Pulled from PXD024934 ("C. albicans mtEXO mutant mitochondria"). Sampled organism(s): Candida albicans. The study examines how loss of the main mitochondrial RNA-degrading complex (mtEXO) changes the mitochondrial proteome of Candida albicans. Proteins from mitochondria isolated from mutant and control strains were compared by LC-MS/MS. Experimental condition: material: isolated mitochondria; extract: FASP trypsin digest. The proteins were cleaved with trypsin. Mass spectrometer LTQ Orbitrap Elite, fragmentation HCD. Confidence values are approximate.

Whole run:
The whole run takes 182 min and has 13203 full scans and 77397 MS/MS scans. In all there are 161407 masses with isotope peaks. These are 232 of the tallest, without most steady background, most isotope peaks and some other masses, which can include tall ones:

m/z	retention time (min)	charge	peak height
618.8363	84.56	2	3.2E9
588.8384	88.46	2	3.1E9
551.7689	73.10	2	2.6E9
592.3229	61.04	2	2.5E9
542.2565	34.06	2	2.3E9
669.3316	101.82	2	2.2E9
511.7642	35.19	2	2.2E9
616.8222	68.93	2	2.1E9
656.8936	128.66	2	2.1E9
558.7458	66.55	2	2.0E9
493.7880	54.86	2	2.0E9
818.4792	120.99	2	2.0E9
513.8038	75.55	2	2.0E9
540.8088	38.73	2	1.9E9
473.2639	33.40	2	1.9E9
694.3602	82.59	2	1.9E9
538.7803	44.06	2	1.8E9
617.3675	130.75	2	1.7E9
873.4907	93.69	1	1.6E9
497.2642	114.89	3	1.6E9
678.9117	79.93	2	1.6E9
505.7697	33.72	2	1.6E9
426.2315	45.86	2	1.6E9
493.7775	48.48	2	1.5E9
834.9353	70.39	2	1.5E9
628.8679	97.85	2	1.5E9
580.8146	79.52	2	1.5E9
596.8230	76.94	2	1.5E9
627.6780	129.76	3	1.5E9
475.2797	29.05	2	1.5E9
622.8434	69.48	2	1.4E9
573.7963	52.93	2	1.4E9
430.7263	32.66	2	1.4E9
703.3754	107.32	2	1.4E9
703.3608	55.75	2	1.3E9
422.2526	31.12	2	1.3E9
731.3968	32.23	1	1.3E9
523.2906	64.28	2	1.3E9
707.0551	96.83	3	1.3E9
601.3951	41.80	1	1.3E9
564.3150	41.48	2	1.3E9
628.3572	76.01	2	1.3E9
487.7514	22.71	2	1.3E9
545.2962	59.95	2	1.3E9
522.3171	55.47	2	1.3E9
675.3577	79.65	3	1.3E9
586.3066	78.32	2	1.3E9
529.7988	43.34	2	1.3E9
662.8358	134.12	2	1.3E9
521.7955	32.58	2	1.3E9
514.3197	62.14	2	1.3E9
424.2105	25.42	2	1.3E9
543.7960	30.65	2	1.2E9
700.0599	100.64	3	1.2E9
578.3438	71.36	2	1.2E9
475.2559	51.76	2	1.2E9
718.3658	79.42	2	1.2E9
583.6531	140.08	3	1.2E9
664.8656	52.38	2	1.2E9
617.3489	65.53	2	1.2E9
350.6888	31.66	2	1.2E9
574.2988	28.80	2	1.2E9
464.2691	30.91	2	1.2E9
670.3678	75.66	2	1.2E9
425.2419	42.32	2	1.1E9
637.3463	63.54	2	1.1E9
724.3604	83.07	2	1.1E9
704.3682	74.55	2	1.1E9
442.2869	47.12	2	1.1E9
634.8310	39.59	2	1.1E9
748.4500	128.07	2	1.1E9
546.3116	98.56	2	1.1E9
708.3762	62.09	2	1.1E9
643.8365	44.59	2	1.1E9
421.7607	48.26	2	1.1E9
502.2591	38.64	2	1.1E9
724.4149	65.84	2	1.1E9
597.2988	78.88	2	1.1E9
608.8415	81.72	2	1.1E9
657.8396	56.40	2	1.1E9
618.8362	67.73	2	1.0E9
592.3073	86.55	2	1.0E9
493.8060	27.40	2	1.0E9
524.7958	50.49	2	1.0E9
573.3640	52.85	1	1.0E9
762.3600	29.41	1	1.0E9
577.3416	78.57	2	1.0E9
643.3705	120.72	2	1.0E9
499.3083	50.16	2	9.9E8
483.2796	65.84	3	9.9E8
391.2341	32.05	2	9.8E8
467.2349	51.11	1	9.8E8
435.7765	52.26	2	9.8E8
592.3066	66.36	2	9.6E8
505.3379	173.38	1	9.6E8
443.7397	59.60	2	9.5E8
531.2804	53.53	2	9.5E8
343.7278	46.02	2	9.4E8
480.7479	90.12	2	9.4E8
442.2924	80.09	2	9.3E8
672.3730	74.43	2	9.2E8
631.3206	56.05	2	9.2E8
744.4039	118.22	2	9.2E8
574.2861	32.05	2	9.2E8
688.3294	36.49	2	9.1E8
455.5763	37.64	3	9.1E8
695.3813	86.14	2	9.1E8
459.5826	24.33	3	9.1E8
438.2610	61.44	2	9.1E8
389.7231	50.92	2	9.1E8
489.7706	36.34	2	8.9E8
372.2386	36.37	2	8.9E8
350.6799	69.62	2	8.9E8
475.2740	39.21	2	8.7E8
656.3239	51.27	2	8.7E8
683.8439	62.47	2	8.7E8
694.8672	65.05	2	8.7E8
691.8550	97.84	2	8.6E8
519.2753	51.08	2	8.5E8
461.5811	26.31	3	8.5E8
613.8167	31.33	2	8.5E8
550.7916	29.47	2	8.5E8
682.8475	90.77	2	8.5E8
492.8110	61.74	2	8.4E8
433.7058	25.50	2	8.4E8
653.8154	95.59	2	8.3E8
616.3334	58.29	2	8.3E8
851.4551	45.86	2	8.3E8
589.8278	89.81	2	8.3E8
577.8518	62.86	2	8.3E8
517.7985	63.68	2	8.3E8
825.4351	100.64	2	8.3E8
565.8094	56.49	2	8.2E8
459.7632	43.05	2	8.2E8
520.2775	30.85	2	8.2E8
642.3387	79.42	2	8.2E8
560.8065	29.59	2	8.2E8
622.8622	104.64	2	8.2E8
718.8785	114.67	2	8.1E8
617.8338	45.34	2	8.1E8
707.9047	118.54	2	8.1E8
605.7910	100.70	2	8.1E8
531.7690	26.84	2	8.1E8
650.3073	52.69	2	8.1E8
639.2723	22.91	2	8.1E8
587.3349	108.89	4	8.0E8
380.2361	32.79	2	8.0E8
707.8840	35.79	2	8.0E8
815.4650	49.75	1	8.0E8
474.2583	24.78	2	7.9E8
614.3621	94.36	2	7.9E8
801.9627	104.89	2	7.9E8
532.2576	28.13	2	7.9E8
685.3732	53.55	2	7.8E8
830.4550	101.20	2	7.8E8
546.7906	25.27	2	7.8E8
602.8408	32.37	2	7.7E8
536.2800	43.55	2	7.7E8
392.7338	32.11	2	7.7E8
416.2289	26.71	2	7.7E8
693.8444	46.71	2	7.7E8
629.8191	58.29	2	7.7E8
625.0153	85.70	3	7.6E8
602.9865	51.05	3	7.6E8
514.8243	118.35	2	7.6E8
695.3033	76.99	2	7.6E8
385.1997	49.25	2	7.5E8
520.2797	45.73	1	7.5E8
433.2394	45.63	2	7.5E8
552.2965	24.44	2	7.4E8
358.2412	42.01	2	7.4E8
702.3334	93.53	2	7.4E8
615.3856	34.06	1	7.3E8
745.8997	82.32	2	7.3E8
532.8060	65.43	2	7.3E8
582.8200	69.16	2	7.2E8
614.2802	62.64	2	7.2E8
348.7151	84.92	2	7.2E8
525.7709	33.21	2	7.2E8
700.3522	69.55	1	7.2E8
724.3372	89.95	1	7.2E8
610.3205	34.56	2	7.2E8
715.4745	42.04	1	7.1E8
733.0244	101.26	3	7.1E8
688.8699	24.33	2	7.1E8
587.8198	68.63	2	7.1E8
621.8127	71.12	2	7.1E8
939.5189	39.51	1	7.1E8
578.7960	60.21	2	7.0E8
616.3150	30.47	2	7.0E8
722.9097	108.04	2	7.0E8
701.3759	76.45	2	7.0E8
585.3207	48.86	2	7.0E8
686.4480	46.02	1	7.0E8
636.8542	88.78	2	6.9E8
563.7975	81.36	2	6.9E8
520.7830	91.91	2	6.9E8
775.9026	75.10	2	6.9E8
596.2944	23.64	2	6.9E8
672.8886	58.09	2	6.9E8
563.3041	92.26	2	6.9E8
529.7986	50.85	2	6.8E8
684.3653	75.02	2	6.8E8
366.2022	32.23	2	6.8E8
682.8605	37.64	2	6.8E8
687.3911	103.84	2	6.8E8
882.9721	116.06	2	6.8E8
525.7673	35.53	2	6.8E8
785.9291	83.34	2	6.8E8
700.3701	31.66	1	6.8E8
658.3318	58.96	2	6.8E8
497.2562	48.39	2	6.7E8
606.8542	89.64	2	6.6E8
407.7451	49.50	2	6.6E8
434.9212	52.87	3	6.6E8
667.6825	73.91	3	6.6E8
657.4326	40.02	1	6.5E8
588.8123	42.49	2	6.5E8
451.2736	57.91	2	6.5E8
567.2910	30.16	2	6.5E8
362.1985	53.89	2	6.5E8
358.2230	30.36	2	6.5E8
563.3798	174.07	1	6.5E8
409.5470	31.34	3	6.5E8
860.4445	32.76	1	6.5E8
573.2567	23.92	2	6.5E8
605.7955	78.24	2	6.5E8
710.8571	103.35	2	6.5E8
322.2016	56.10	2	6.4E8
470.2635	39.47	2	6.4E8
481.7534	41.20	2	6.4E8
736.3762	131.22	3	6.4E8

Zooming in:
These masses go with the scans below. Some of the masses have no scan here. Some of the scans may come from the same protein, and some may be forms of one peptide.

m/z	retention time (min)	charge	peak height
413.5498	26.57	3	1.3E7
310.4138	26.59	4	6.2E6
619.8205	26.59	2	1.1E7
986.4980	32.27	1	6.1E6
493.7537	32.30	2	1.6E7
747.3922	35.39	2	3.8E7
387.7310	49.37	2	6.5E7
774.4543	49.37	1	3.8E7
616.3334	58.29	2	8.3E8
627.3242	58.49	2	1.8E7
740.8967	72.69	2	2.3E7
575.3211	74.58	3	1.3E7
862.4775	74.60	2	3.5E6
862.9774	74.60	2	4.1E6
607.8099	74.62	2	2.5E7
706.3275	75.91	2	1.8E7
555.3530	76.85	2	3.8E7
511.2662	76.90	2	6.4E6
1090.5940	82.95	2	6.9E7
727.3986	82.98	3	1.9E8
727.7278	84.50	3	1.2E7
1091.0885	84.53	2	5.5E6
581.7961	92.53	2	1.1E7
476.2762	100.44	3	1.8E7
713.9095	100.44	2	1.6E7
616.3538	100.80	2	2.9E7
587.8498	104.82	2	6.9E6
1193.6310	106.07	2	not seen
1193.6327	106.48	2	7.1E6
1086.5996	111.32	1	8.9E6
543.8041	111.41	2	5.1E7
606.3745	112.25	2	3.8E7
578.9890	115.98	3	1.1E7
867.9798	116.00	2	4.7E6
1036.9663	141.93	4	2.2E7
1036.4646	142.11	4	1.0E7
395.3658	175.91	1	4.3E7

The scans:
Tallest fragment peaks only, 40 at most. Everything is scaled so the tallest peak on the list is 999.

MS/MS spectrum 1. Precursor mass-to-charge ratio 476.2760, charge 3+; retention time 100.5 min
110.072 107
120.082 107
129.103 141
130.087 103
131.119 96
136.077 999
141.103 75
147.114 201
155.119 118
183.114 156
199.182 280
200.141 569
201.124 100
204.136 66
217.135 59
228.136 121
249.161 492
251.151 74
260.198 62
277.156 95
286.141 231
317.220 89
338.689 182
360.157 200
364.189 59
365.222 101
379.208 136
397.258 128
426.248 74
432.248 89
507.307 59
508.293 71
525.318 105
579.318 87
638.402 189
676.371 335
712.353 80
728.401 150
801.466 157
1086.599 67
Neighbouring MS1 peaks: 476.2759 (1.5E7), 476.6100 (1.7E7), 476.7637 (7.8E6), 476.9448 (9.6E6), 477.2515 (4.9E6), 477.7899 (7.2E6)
Best match: NLIGDLYIQHIK
Est. probability: 99%
Alternative assignments: nothing close
Ion assignments: 110.07: imm. H; 129.10: y1-H2O; 130.09: y1-NH3; 136.08: imm. Y; 147.11: y1; 200.14: a2; 228.14: b2; 249.16: internal LY-CO; 251.15: internal HI; 260.20: y2; 277.16: internal LY; 286.14: internal IGD; 379.21: internal IQH; 397.26: y3; 507.31: y4-H2O; 508.29: y4-NH3; 525.32: y4; 638.40: y5; 801.47: y6; 1086.60: y9

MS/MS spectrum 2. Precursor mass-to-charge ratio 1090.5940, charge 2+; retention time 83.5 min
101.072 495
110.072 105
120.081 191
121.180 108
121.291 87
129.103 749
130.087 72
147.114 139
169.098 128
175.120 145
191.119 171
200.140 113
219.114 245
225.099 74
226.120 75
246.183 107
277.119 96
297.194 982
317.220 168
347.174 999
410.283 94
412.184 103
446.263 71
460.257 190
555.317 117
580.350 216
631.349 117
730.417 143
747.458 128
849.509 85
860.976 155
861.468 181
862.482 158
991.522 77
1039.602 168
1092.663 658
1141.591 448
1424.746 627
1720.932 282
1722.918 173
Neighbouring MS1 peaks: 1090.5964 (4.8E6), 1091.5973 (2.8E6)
Best match: AFQLPAKPSVPQADVNAEAVK
Est. probability: 99%
Alternative assignments: nothing close
Ion assignments: 101.07: imm. Q; 120.08: imm. F; 129.10: y1-H2O; 130.09: y1-NH3; 147.11: y1; 169.10: internal PA; 191.12: a2; 200.14: internal AK; 219.11: b2; 226.12: internal PQ; 246.18: y2; 297.19: internal PAK; 317.22: y3; 347.17: b3; 412.18: internal PQAD; 446.26: y4; 460.26: b4; 580.35: internal PAKPSV; 631.35: y6; 730.42: y7; 860.98: y17^2+; 1039.60: b10; 1141.59: y11; 1424.75: y14; 1720.93: y17

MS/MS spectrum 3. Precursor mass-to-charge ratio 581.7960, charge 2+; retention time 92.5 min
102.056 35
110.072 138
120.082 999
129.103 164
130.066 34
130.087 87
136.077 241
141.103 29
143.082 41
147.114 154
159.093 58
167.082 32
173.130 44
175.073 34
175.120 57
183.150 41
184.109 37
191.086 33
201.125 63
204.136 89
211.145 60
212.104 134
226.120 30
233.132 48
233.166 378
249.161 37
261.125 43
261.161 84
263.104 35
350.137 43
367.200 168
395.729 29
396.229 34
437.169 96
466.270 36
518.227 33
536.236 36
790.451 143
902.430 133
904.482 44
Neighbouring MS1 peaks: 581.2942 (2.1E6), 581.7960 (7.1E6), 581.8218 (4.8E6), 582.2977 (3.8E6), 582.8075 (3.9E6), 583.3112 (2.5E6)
Best match: FLSSFDVYGK
Est. probability: 99%
Alternative assignments: nothing close
Ion assignments: 120.08: imm. F; 129.10: y1-H2O; 130.09: y1-NH3; 136.08: imm. Y; 147.11: y1; 173.13: internal LS-CO; 175.07: internal SS; 201.13: internal LS; 204.14: y2; 233.17: a2; 261.16: b2; 263.10: internal FD; 350.14: internal SFD; 367.20: y3; 437.17: internal SSFD; 466.27: y4; 902.43: y8

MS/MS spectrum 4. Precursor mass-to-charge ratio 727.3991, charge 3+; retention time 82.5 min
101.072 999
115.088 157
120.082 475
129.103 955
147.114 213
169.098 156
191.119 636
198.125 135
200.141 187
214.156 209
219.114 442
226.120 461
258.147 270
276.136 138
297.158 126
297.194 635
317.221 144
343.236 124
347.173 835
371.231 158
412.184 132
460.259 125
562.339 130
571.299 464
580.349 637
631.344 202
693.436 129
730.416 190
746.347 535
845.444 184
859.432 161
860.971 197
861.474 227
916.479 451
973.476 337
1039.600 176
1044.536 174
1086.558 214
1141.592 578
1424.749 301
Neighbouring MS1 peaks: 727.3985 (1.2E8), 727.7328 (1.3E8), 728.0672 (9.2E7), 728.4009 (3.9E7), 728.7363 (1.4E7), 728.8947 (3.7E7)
The same neutral mass as scan 2, in a different charge state. The peaks in common include scan 2's b10, y1, y3, y6, y7, y11, y14 and y17^2+.
Best match: AFQLPAKPSVPQADVNAEAVK
Est. probability: 99%
Alternative assignments: nothing close
Ion assignments: 101.07: imm. Q; 120.08: imm. F; 129.10: y1-H2O; 147.11: y1; 169.10: internal PA; 191.12: a2; 198.13: internal PQ-CO; 200.14: internal AK; 219.11: b2; 226.12: internal PQ; 276.14: internal FQ; 297.16: internal PQA; 297.19: internal PAK; 317.22: y3; 347.17: b3; 412.18: internal PQAD; 460.26: b4; 571.30: y11^2+; 580.35: internal PAKPSV; 631.34: y6; 730.42: y7; 845.44: y8; 860.97: y17^2+; 861.47: y17^2+ 13C; 916.48: y9; 1039.60: b10; 1044.54: y10; 1141.59: y11; 1424.75: y14

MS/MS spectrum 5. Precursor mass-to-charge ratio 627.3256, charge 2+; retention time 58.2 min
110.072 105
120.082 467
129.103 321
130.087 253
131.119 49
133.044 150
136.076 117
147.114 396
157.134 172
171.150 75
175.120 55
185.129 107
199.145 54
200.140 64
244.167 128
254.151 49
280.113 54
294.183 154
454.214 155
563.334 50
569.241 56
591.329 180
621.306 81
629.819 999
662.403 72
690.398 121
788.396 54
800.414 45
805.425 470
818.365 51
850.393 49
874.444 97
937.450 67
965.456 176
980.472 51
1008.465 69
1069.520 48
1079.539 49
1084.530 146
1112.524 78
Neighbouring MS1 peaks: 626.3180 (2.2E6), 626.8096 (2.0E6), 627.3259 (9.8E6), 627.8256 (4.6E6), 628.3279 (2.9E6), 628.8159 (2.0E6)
Best match: ALTQADIDSAVK with a sodium ion in place of a proton (+21.982 Da); the site is not settled
Est. probability: 40%
Alternative assignments: nothing close
Ion assignments: 129.10: y1-H2O; 130.09: y1-NH3; 147.11: y1; 157.13: a2; 185.13: b2; 850.39: b8; 980.47: a10; 1008.47: b10; 1069.52: y10

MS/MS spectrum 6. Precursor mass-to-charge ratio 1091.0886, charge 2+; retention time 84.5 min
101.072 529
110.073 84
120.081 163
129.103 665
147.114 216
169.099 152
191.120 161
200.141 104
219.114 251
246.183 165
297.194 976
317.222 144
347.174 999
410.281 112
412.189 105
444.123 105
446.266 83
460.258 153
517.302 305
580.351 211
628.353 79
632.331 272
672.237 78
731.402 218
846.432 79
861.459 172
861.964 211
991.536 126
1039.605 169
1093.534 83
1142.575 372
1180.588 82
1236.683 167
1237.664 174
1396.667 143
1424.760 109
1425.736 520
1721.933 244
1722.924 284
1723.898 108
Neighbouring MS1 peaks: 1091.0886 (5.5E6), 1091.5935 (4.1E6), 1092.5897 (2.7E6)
Relative to scan 4, this peptide measures about 0.99 Da heavier. Recurring here: that scan's b2, b3, b4, b10, y1 and y3. Moved by the same mass: scan 4's y6 to 632.33, y7 to 731.40, y8 to 846.43, y11 to 1142.58, y14 to 1425.74.
Best match: AFQLPAKPSVPQADVN[Deamidated]AEAVK
Est. probability: 99%
Alternative assignments: nothing close
Ion assignments: 101.07: imm. Q; 120.08: imm. F; 129.10: y1-H2O; 147.11: y1; 169.10: internal PA; 191.12: a2; 200.14: internal AK; 219.11: b2; 246.18: y2; 297.19: internal PAK; 317.22: y3; 347.17: b3; 410.28: internal LPAK; 412.19: internal PQAD; 446.27: y4; 460.26: b4; 517.30: y5; 580.35: internal PAKPSV; 628.35: b6; 632.33: y6; 731.40: y7; 846.43: y8; 861.46: y17^2+; 861.96: y17^2+ 13C; 1039.61: b10; 1142.58: y11; 1425.74: y14; 1721.93: y17; 1722.92: y17 13C

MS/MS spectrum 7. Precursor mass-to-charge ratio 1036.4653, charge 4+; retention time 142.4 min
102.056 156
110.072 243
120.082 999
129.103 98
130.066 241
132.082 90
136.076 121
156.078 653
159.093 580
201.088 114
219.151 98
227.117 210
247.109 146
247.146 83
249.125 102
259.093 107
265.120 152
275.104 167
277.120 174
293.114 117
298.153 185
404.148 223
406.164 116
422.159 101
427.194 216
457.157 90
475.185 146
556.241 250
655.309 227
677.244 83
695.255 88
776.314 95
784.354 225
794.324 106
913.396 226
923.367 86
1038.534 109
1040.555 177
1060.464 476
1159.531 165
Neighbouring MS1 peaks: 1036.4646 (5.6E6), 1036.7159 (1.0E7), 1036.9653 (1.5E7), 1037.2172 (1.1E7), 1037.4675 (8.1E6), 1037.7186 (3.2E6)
Best match: EYEASDVETASPSTVAAEQTKPDEDWFVFEEVEEAAH
Est. probability: 90%
Alternative assignments: nothing close
Ion assignments: 102.06: a1; 110.07: imm. H; 120.08: imm. F; 136.08: imm. Y; 156.08: y1; 159.09: imm. W; 201.09: internal EA; 219.15: internal FV-CO; 227.12: y2; 247.15: internal FV; 249.13: internal FE-CO; 259.09: internal EE; 265.12: a2; 275.10: b2-H2O; 277.12: internal FE; 293.11: b2; 298.15: y3; 404.15: b3-H2O; 406.16: internal FEE; 422.16: b3; 427.19: y4; 457.16: internal PDED; 475.19: b4-H2O; 556.24: y5; 655.31: y6; 677.24: b6-H2O; 695.26: b6; 776.31: b7-H2O; 784.35: y7; 794.32: b7; 913.40: y8; 923.37: b8; 1060.46: y9; 1159.53: y10

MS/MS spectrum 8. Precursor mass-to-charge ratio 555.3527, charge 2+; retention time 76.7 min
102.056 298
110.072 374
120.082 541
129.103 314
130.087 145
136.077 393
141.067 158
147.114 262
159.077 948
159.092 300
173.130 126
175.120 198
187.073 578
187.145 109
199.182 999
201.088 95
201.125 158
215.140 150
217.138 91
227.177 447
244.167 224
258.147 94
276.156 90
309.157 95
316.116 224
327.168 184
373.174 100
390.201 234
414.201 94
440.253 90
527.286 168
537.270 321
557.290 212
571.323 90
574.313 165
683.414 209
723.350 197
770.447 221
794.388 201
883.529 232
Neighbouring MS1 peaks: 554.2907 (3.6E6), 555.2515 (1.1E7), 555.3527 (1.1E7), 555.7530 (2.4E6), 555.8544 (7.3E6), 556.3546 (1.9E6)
Best match: IIISPTQLPK
Est. probability: 99%
Alternative assignments: nothing close
Ion assignments: 129.10: y1-H2O; 130.09: y1-NH3; 147.11: y1; 199.18: a2; 227.18: b2; 244.17: y2; 309.16: internal PTQ-H2O; 327.17: internal PTQ; 414.20: internal SPTQ; 440.25: internal PTQL; 683.41: y6; 770.45: y7; 883.53: y8

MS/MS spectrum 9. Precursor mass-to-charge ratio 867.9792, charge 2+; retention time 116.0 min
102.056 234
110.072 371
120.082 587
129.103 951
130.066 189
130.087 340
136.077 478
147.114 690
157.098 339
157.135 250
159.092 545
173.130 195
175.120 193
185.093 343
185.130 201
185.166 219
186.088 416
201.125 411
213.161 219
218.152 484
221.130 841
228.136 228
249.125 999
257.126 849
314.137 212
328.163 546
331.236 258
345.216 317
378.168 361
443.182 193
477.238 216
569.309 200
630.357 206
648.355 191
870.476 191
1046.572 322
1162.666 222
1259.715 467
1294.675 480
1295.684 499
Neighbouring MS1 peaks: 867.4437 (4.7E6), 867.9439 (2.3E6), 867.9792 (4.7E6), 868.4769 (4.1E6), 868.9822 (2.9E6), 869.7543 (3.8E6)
Best match: TFINPDLSNIFKPTK
Est. probability: 90%
Alternative assignments: nothing close
Ion assignments: 120.08: imm. F; 129.10: y1-H2O; 130.09: y1-NH3; 147.11: y1; 221.13: a2; 249.13: b2; 345.22: y3; 630.36: y11^2+; 1259.72: y11

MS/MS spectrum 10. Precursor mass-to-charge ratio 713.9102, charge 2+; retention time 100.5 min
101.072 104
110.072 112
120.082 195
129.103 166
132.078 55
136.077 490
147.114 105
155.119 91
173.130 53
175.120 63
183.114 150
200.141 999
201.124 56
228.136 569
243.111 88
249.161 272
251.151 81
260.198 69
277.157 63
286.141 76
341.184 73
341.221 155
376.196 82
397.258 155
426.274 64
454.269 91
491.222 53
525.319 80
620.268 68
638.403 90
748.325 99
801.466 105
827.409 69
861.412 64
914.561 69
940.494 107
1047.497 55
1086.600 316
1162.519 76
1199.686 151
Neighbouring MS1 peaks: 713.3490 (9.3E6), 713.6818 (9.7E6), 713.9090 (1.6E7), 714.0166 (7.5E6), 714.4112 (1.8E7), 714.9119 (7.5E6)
The same neutral mass as scan 1, at another charge and at about the same time. The peaks in common include that scan's b2, y1, y2, y3, y4, y5, y6 and y9.
Best match: NLIGDLYIQHIK
Est. probability: 99%
Alternative assignments: nothing close
Ion assignments: 101.07: imm. Q; 110.07: imm. H; 129.10: y1-H2O; 136.08: imm. Y; 147.11: y1; 200.14: a2; 228.14: b2; 249.16: internal LY-CO; 251.15: internal HI; 260.20: y2; 277.16: internal LY; 286.14: internal IGD; 341.22: b3; 397.26: y3; 525.32: y4; 638.40: y5; 801.47: y6; 1086.60: y9; 1199.69: y10

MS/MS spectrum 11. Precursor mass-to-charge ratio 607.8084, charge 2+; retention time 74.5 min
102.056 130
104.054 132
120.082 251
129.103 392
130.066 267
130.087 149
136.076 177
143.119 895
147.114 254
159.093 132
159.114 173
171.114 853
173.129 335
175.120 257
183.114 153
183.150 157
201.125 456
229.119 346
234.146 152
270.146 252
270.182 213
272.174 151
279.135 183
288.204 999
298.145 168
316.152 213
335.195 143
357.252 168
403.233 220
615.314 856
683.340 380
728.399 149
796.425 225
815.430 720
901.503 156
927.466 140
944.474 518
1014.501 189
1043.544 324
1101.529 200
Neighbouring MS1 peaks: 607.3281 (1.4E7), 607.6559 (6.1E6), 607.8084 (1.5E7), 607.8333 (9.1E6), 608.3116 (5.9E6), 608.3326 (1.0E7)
Best match: ISSMISNFTSK
Est. probability: 99%
Alternative assignments: nothing close
Ion assignments: 104.05: imm. M; 120.08: imm. F; 129.10: y1-H2O; 130.09: y1-NH3; 147.11: y1; 173.13: a2; 183.11: b2-H2O; 201.13: b2; 234.15: y2; 270.15: b3-H2O; 335.20: y3; 683.34: y6; 796.43: y7; 927.47: y8; 1014.50: y9; 1101.53: y10
Likely interfering peptide: AVVESLPDDLR/2 at m/z 607.33, with 171.11: b2; 175.12: y1; 270.18: b3; 288.20: y2; 403.23: y3; 615.31: y5; 728.40: y6; 815.43: y7; 944.47: y8; 1043.54: y9

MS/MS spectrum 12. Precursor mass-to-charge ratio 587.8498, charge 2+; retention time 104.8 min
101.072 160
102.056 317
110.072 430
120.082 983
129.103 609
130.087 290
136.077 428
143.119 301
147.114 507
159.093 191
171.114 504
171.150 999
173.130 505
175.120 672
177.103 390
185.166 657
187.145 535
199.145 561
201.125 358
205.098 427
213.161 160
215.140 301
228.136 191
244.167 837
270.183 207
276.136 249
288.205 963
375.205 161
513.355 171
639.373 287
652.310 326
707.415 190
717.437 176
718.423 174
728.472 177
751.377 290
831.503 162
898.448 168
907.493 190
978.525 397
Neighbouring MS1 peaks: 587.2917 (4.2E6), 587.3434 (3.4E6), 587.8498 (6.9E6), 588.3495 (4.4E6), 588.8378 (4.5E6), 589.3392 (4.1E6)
Best match: LGSSLINFVPK
Est. probability: 90%
Alternative assignments: nothing close
Ion assignments: 120.08: imm. F; 129.10: y1-H2O; 130.09: y1-NH3; 143.12: a2; 147.11: y1; 171.11: b2; 244.17: y2; 375.21: internal INF; 717.44: y6

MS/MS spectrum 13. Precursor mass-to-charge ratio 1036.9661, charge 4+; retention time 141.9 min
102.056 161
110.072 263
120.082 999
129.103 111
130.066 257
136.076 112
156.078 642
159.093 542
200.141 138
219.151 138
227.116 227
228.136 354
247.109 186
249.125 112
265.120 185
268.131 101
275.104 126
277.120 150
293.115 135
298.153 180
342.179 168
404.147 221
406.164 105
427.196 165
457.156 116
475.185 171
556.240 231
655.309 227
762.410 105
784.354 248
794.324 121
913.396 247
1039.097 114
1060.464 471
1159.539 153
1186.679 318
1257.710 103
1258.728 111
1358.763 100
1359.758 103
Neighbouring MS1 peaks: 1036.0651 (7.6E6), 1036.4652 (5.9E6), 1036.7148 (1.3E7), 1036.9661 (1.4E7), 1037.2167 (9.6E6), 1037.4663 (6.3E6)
Best match: EYEASDVETASPSTVAAEQTKPDEDWFVFEEVEEAAH via the M+2 peak
Est. probability: 90%
Alternative assignments: nothing close
Ion assignments: 102.06: a1; 110.07: imm. H; 120.08: imm. F; 136.08: imm. Y; 156.08: y1; 159.09: imm. W; 227.12: y2; 249.13: internal FE-CO; 265.12: a2; 275.10: b2-H2O; 277.12: internal FE; 293.12: b2; 298.15: y3; 404.15: b3-H2O; 406.16: internal FEE; 427.20: y4; 457.16: internal PDED; 475.19: b4-H2O; 556.24: y5; 655.31: y6; 784.35: y7; 794.32: b7; 913.40: y8; 1060.46: y9; 1159.54: y10

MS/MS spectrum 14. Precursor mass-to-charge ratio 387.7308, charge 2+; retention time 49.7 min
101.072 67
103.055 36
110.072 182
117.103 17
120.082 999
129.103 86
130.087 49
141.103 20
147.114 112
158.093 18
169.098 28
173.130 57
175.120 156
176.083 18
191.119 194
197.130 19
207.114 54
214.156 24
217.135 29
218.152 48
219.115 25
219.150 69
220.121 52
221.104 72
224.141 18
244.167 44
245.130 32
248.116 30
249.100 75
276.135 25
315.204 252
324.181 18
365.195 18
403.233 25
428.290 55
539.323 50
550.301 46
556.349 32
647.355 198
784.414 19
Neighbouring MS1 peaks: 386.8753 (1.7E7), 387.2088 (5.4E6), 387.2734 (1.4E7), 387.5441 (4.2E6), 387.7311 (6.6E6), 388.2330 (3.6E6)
Compared with scan 2, this peptide measures about 1405.73 Da lighter. The peaks in common include scan 2's b2 and y1. Shifted by that mass: that scan's y17 to 315.20 (y3 here).
Best match: AFQLPAK
Est. probability: 99%
Alternative assignments: nothing close
Ion assignments: 101.07: imm. Q; 120.08: imm. F; 129.10: y1-H2O; 130.09: y1-NH3; 141.10: internal PA-CO; 147.11: y1; 169.10: internal PA; 191.12: a2; 218.15: y2; 219.12: b2; 276.14: internal FQ; 315.20: y3; 428.29: y4; 539.32: y5-NH3; 556.35: y5

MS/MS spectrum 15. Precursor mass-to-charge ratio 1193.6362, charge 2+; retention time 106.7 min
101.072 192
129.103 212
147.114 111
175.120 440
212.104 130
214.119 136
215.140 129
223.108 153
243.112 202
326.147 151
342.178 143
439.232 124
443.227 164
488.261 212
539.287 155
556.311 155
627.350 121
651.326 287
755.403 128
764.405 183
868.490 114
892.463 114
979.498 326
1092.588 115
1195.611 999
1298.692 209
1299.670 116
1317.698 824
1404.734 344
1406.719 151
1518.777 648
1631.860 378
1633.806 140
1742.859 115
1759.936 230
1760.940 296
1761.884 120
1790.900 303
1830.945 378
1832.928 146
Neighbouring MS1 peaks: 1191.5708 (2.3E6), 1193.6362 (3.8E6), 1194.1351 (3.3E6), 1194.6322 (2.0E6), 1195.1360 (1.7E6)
Best match: VNQTLAQINSPQLSQLYQNAR
Est. probability: 99%
Alternative assignments: nothing close
Ion assignments: 101.07: imm. Q; 175.12: y1; 214.12: b2; 215.14: internal TL; 243.11: internal NQ; 342.18: b3; 443.23: b4; 488.26: y4; 539.29: b5-NH3; 556.31: b5; 627.35: b6; 651.33: y5; 755.40: b7; 764.41: y6; 868.49: b8; 892.46: y7; 979.50: y8; 1092.59: y9; 1317.70: y11; 1404.73: y12; 1518.78: y13; 1631.86: y14; 1759.94: y15; 1760.94: y15 13C; 1830.95: y16

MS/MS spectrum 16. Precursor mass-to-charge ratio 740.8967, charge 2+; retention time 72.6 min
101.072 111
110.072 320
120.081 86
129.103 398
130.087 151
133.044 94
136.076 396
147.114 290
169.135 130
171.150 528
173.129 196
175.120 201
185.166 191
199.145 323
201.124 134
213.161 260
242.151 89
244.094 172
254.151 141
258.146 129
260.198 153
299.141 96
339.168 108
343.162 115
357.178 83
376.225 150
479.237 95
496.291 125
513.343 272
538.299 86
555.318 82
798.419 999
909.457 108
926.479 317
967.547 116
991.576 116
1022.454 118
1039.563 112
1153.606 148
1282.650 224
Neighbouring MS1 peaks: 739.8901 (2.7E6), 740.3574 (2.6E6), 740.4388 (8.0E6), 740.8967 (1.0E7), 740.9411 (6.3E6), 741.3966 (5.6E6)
Best match: VVENLQPYYVTR
Est. probability: 99%
Alternative assignments: nothing close
Ion assignments: 101.07: imm. Q; 136.08: imm. Y; 171.15: a2; 173.13: internal VT-CO; 175.12: y1; 199.15: b2; 201.12: internal VT; 242.15: internal LQ; 244.09: internal EN; 339.17: internal ENL-H2O; 343.16: internal VEN; 357.18: internal ENL; 538.30: y4; 555.32: b5; 798.42: y6; 909.46: y7-NH3; 926.48: y7; 1039.56: y8; 1153.61: y9; 1282.65: y10
Likely interfering peptide: VLYIHQNVPGVLK/2 at m/z 740.44, with 147.11: y1; 213.16: b2; 260.20: y2; 376.23: b3; 513.34: y5; 967.55: b8; 991.58: y9

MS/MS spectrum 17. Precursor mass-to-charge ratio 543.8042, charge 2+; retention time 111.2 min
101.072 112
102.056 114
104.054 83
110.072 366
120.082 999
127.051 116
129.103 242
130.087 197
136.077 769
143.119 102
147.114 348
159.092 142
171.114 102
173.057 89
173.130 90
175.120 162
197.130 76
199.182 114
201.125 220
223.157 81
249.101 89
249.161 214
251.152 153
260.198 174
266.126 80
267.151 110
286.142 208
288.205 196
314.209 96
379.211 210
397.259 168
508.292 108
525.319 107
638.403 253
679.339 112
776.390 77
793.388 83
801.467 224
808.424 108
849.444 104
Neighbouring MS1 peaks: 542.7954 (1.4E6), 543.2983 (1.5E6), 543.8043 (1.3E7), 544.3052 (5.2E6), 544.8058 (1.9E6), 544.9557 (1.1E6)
Compared with scan 10, the neutral mass is about 340.21 Da lighter. The peaks in common include scan 10's y1, y2, y3, y4, y5 and y6.
Best match: GDLYIQHIK
Est. probability: 99%
Alternative assignments: nothing close
Ion assignments: 101.07: imm. Q; 110.07: imm. H; 129.10: y1-H2O; 130.09: y1-NH3; 136.08: imm. Y; 147.11: y1; 173.06: b2; 223.16: internal HI-CO; 251.15: internal HI; 260.20: y2; 266.13: internal QH; 286.14: b3; 379.21: internal IQH; 397.26: y3; 508.29: y4-NH3; 525.32: y4; 638.40: y5; 801.47: y6

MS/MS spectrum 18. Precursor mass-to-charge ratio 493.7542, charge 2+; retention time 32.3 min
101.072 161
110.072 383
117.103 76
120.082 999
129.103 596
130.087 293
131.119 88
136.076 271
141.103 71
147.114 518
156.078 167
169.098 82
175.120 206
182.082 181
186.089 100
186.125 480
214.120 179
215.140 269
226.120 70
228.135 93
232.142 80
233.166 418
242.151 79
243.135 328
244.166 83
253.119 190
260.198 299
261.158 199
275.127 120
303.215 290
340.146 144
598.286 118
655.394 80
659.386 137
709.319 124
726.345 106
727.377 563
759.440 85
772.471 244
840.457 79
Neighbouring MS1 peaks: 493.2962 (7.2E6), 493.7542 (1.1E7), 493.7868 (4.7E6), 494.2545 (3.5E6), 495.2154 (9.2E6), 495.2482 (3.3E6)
Best match: FLQSSYNK
Est. probability: 99%
Alternative assignments: nothing close
Ion assignments: 101.07: imm. Q; 120.08: imm. F; 129.10: y1-H2O; 130.09: y1-NH3; 136.08: imm. Y; 147.11: y1; 233.17: a2; 261.16: b2; 598.29: y5; 709.32: b6-NH3; 726.35: b6

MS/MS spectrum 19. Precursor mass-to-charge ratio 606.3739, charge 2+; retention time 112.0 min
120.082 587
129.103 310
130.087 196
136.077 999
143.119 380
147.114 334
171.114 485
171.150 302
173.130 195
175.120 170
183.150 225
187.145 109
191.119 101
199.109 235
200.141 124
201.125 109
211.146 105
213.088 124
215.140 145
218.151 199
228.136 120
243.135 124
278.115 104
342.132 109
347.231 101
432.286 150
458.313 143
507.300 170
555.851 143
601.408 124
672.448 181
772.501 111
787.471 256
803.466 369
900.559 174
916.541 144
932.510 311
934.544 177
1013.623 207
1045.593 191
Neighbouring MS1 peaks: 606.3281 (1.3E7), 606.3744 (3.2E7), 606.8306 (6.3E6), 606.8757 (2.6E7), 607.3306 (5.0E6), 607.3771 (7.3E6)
Best match: TPLQQLVTLAK
Est. probability: 99%
Alternative assignments: nothing close
Ion assignments: 129.10: y1-H2O; 130.09: y1-NH3; 147.11: y1; 171.11: a2; 199.11: b2; 200.14: y2-H2O; 201.13: y2-NH3; 218.15: y2; 432.29: y4; 555.85: y10^2+; 772.50: y7; 900.56: y8

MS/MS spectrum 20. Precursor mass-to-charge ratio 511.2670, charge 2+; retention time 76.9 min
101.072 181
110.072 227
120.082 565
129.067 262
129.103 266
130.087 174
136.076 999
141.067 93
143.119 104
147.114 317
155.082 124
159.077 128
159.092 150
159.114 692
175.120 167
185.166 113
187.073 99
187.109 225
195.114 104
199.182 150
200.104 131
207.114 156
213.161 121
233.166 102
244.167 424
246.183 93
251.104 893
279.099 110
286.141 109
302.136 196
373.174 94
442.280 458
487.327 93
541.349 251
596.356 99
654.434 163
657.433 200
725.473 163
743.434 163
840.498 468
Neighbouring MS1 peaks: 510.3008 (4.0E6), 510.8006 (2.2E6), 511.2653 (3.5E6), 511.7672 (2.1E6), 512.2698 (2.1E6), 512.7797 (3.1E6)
Best match: DYGIDLTPK
Est. probability: 90%
Alternative assignments: nothing close
Ion assignments: 129.10: y1-H2O; 130.09: y1-NH3; 136.08: imm. Y; 147.11: y1; 244.17: y2; 251.10: a2; 279.10: b2; 286.14: internal GID; 743.43: y7

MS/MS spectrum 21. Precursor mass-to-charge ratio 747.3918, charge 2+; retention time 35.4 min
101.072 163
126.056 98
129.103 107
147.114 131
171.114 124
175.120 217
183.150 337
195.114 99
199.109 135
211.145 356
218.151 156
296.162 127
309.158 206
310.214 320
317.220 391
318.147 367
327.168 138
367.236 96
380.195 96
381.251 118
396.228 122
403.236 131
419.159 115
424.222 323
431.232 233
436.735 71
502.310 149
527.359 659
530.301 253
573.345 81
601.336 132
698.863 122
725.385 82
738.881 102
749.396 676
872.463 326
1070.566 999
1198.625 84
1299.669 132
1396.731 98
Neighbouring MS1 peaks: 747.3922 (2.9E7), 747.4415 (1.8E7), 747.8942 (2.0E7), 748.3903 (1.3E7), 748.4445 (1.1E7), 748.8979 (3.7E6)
Best match: PPTQPTPTNSANLR
Est. probability: 90%
Alternative assignments: nothing close
Ion assignments: 101.07: imm. Q; 175.12: y1; 195.11: b2; 296.16: b3; 309.16: internal PTQ-H2O; 327.17: internal PTQ; 396.23: a4; 424.22: b4; 436.74: y8^2+; 698.86: y13^2+; 738.88: precursor-NH3^2+; 872.46: y8; 1070.57: y10; 1198.63: y11; 1299.67: y12; 1396.73: y13

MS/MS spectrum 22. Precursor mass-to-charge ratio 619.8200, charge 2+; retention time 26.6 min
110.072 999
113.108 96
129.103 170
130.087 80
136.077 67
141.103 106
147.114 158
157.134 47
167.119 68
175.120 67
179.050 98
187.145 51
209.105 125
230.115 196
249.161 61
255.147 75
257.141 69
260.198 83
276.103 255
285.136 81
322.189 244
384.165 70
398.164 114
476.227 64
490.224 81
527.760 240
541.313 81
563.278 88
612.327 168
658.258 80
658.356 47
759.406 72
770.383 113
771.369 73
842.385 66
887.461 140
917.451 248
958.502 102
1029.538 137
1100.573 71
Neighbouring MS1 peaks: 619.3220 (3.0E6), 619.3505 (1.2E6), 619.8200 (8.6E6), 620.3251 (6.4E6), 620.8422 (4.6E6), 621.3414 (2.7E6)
Best match: IAHFNDGSHIK
Est. probability: 99%
Alternative assignments: nothing close
Ion assignments: 110.07: imm. H; 129.10: y1-H2O; 130.09: y1-NH3; 147.11: y1; 157.13: a2; 167.12: b2-H2O; 209.11: internal AH; 257.14: internal HF-CO; 260.20: y2; 285.14: internal HF; 322.19: b3; 490.22: b9^2+; 527.76: y9^2+; 541.31: y5; 563.28: y10^2+; 770.38: y7; 842.39: b8; 917.45: y8

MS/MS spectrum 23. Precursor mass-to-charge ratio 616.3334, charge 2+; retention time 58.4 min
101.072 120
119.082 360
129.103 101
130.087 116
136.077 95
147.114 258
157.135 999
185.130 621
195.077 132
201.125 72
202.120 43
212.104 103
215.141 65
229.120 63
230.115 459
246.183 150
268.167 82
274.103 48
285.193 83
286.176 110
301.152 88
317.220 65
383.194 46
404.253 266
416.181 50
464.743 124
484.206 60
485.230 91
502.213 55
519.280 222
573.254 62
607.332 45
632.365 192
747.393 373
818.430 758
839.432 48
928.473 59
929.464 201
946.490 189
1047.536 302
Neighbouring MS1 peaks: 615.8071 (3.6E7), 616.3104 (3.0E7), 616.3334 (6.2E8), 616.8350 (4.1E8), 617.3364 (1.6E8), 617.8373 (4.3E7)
Best match: ALTQADIDSAVK
Est. probability: 99%
Alternative assignments: nothing close
Ion assignments: 101.07: imm. Q; 129.10: y1-H2O; 130.09: y1-NH3; 147.11: y1; 157.14: a2; 185.13: b2; 201.13: internal DI-CO; 202.12: internal TQ-CO; 212.10: internal TQ-H2O; 215.14: internal LT; 229.12: internal DI; 230.12: internal TQ; 246.18: y2; 268.17: b3-H2O; 274.10: internal DSA; 286.18: b3; 301.15: internal TQA; 317.22: y3; 404.25: y4; 416.18: internal TQAD; 464.74: y9-H2O^2+; 519.28: y5; 607.33: precursor-H2O^2+; 632.37: y6; 747.39: y7; 818.43: y8; 928.47: y9-H2O; 929.46: y9-NH3; 946.49: y9; 1047.54: y10

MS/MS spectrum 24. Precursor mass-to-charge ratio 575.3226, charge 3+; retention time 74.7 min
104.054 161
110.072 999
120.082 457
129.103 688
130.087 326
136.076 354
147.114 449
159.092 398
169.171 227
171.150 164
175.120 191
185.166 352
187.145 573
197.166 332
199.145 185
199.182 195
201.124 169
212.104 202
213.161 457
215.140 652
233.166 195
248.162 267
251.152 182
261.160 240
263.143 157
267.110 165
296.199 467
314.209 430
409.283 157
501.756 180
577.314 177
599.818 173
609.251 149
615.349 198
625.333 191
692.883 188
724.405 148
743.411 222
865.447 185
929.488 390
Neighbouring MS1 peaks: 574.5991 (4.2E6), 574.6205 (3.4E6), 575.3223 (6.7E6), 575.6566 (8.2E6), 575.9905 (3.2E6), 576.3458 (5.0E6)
Best match: KPNPGEELHITFITK
Est. probability: 90%
Alternative assignments: nothing close
Ion assignments: 110.07: imm. H; 120.08: imm. F; 129.10: y1-H2O; 130.09: y1-NH3; 147.11: y1; 248.16: y2; 501.76: b9^2+; 599.82: b11-H2O^2+; 692.88: y12^2+; 865.45: b8

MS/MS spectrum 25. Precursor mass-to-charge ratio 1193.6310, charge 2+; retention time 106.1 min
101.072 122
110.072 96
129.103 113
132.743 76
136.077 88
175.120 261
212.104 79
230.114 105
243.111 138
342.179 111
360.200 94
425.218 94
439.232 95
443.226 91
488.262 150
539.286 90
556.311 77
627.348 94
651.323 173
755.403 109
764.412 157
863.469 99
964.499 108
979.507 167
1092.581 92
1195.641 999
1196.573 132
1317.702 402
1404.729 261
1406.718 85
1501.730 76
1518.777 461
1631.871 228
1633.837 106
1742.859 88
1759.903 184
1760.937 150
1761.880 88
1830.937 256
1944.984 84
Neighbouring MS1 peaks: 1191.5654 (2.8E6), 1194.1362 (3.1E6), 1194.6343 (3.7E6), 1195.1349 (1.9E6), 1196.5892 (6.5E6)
Same precursor as scan 15. Recurring here: that scan's y8, y9, y11, y12, y13, y14, y15 and y16.
Best match: VNQTLAQINSPQLSQLYQNAR
Est. probability: 99%
Alternative assignments: nothing close
Ion assignments: 101.07: imm. Q; 136.08: imm. Y; 175.12: y1; 212.10: internal QT-H2O; 230.11: internal QT; 243.11: internal NQ; 342.18: b3; 360.20: y3; 425.22: b4-H2O; 443.23: b4; 488.26: y4; 539.29: b5-NH3; 556.31: b5; 627.35: b6; 651.32: y5; 755.40: b7; 764.41: y6; 979.51: y8; 1092.58: y9; 1317.70: y11; 1404.73: y12; 1501.73: y13-NH3; 1518.78: y13; 1631.87: y14; 1742.86: y15-NH3; 1759.90: y15; 1830.94: y16

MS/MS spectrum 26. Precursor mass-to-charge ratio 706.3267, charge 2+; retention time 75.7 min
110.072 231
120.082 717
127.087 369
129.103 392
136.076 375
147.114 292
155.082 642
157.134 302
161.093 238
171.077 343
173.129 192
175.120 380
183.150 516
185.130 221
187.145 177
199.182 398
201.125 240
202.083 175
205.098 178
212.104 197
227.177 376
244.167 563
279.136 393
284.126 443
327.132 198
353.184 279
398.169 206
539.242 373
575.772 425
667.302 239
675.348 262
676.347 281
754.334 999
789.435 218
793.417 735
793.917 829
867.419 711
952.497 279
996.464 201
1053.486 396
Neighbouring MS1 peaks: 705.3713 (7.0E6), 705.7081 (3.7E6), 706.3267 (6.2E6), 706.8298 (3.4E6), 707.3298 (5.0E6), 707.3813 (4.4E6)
Best match: FGGPGELSQGFC[Carbamidomethyl]R
Est. probability: 99%
Alternative assignments: nothing close
Ion assignments: 120.08: imm. F; 175.12: y1; 205.10: b2; 212.10: internal GGP; 284.13: internal PGE; 539.24: y4; 575.77: y10^2+; 667.30: y5; 754.33: y6; 867.42: y7; 996.46: y8; 1053.49: y9

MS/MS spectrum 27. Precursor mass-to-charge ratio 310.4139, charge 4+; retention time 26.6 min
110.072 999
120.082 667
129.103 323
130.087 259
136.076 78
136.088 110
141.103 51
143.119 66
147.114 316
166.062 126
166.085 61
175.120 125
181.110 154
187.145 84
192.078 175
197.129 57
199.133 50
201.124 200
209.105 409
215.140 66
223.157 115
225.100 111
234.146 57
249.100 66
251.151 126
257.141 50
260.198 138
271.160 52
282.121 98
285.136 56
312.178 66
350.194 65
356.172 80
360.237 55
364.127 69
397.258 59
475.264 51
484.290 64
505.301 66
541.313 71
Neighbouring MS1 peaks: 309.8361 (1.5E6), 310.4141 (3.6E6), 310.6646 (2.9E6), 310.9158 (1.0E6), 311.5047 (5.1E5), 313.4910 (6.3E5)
The same neutral mass as scan 22, in a different charge state and at about the same time. Recurring here: scan 22's y1, y2 and y5.
Best match: IAHFNDGSHIK
Est. probability: 99%
Alternative assignments: nothing close
Ion assignments: 110.07: imm. H; 120.08: imm. F; 129.10: y1-H2O; 130.09: y1-NH3; 147.11: y1; 181.11: y5^3+; 199.13: y3^2+; 209.11: internal AH; 223.16: internal HI-CO; 225.10: internal SH; 251.15: internal HI; 257.14: internal HF-CO; 260.20: y2; 271.16: y5^2+; 282.12: internal GSH; 285.14: internal HF; 356.17: internal AHF; 397.26: y3; 484.29: y4; 541.31: y5

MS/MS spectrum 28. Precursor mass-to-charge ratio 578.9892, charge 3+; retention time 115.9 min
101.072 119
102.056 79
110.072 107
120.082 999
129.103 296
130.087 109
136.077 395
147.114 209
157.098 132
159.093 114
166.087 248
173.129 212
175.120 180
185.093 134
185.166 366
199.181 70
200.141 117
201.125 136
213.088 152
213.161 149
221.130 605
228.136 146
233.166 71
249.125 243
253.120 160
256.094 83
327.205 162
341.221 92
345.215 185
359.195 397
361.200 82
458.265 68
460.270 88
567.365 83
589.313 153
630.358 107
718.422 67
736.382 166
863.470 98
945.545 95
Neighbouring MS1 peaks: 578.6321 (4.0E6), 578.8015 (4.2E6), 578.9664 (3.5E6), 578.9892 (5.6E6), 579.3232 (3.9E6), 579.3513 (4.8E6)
The same neutral mass as scan 9, at another charge and at about the same time. Recurring here: scan 9's b2, y1, y3 and y11^2+.
Best match: TFINPDLSNIFKPTK
Est. probability: 90%
Alternative assignments: nothing close
Ion assignments: 120.08: imm. F; 129.10: y1-H2O; 130.09: y1-NH3; 147.11: y1; 221.13: a2; 249.13: b2; 327.21: y3-H2O; 345.22: y3; 630.36: y11^2+

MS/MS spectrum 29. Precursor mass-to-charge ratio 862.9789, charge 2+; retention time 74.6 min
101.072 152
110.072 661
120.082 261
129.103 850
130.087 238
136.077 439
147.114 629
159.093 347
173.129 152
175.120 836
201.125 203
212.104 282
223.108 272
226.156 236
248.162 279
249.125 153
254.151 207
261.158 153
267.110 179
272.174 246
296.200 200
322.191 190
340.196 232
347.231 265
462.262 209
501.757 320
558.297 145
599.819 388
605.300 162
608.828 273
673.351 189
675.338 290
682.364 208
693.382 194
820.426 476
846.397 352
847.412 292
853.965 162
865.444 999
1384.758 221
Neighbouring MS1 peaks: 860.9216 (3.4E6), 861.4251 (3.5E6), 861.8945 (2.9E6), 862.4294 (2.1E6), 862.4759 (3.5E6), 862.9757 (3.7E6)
Best match: KPNPGEELHITFITK via the M+1 peak
Est. probability: 99%
Alternative assignments: nothing close
Ion assignments: 110.07: imm. H; 120.08: imm. F; 129.10: y1-H2O; 130.09: y1-NH3; 147.11: y1; 212.10: internal PN; 226.16: b2; 248.16: y2; 249.13: internal TF; 322.19: b3-H2O; 340.20: b3; 501.76: b9^2+; 558.30: b10^2+; 599.82: b11-H2O^2+; 605.30: b6-H2O; 608.83: b11^2+; 673.35: b12-H2O^2+; 682.36: b12^2+; 853.97: precursor-NH3^2+; 865.44: b8; 1384.76: y12

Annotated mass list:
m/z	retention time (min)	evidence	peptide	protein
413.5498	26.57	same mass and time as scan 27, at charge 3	IAHFNDGSHIK	MRS6
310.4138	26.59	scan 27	IAHFNDGSHIK	MRS6
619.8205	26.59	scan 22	IAHFNDGSHIK	MRS6
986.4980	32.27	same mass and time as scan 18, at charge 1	FLQSSYNK	MRS6
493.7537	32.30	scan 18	FLQSSYNK	MRS6
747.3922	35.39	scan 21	PPTQPTPTNSANLR	Uncharacterized protein (A0A1D8PCP9)
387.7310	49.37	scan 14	AFQLPAK	ATP14
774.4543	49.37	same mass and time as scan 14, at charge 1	AFQLPAK	ATP14
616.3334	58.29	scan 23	ALTQADIDSAVK	ATP14
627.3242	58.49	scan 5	ALTQADIDSAVK + a sodium ion in place of a proton (+21.982 Da) (site open) (only a guess)	ATP14, if the peptide is right
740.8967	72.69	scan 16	VVENLQPYYVTR	MRS6
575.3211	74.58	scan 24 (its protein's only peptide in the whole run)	KPNPGEELHITFITK	YAH1 (rests on one peptide)
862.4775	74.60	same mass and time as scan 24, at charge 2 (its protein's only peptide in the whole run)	KPNPGEELHITFITK	YAH1 (rests on one peptide)
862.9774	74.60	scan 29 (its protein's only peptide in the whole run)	KPNPGEELHITFITK via the M+1 peak	YAH1 (rests on one peptide)
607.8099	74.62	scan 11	ISSMISNFTSK	Uncharacterized protein (A0A1D8PCP9)
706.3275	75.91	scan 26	FGGPGELSQGFC[Carbamidomethyl]R	MRS6
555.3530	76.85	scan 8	IIISPTQLPK	MRS6
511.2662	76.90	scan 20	DYGIDLTPK	MRS6
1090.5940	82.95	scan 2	AFQLPAKPSVPQADVNAEAVK	ATP14
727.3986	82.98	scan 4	AFQLPAKPSVPQADVNAEAVK	ATP14
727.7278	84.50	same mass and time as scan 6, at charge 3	AFQLPAKPSVPQADVN[Deamidated]AEAVK	ATP14
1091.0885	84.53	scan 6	AFQLPAKPSVPQADVN[Deamidated]AEAVK	ATP14
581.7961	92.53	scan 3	FLSSFDVYGK	MRS6
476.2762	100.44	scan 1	NLIGDLYIQHIK	ATP14
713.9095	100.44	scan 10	NLIGDLYIQHIK	ATP14
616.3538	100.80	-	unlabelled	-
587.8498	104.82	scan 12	LGSSLINFVPK	MRS6
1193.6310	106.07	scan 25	VNQTLAQINSPQLSQLYQNAR	Uncharacterized protein (A0A1D8PCP9)
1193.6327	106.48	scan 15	VNQTLAQINSPQLSQLYQNAR	Uncharacterized protein (A0A1D8PCP9)
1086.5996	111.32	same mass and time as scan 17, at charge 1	GDLYIQHIK	ATP14
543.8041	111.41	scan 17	GDLYIQHIK	ATP14
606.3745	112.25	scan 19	TPLQQLVTLAK	Uncharacterized protein (A0A1D8PCP9)
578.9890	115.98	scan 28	TFINPDLSNIFKPTK	MRS6
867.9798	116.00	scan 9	TFINPDLSNIFKPTK	MRS6
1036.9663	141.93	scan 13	EYEASDVETASPSTVAAEQTKPDEDWFVFEEVEEAAH via the M+2 peak	ATP14
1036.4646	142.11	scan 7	EYEASDVETASPSTVAAEQTKPDEDWFVFEEVEEAAH	ATP14
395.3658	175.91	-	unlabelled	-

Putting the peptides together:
- Scans 1, 2, 4, 6, 7, 10, 13, 14, 17 and 23: 6 peptides of F1F0 ATP synthase subunit h (ATP14, A0A1D8PHL7). These scans cover residues 22-33 and 39-108 of its 108 residues. Scan 5 may belong here too.
- Scans 3, 8, 9, 12, 16, 18, 20, 22, 26, 27 and 28: 9 peptides of Rab proteins geranylgeranyltransferase component A (MRS6, O93831). These scans cover residues 85-93, 223-232, 240-252, 276-286, 291-320, 459-469 and 484-498 of its 640 residues.
- Scans 11, 15, 19, 21 and 25: 4 peptides of Uncharacterized protein (CAALFM_C102000WA, A0A1D8PCP9). These scans cover residues 52-65, 68-78, 208-218 and 293-313 of its 333 residues.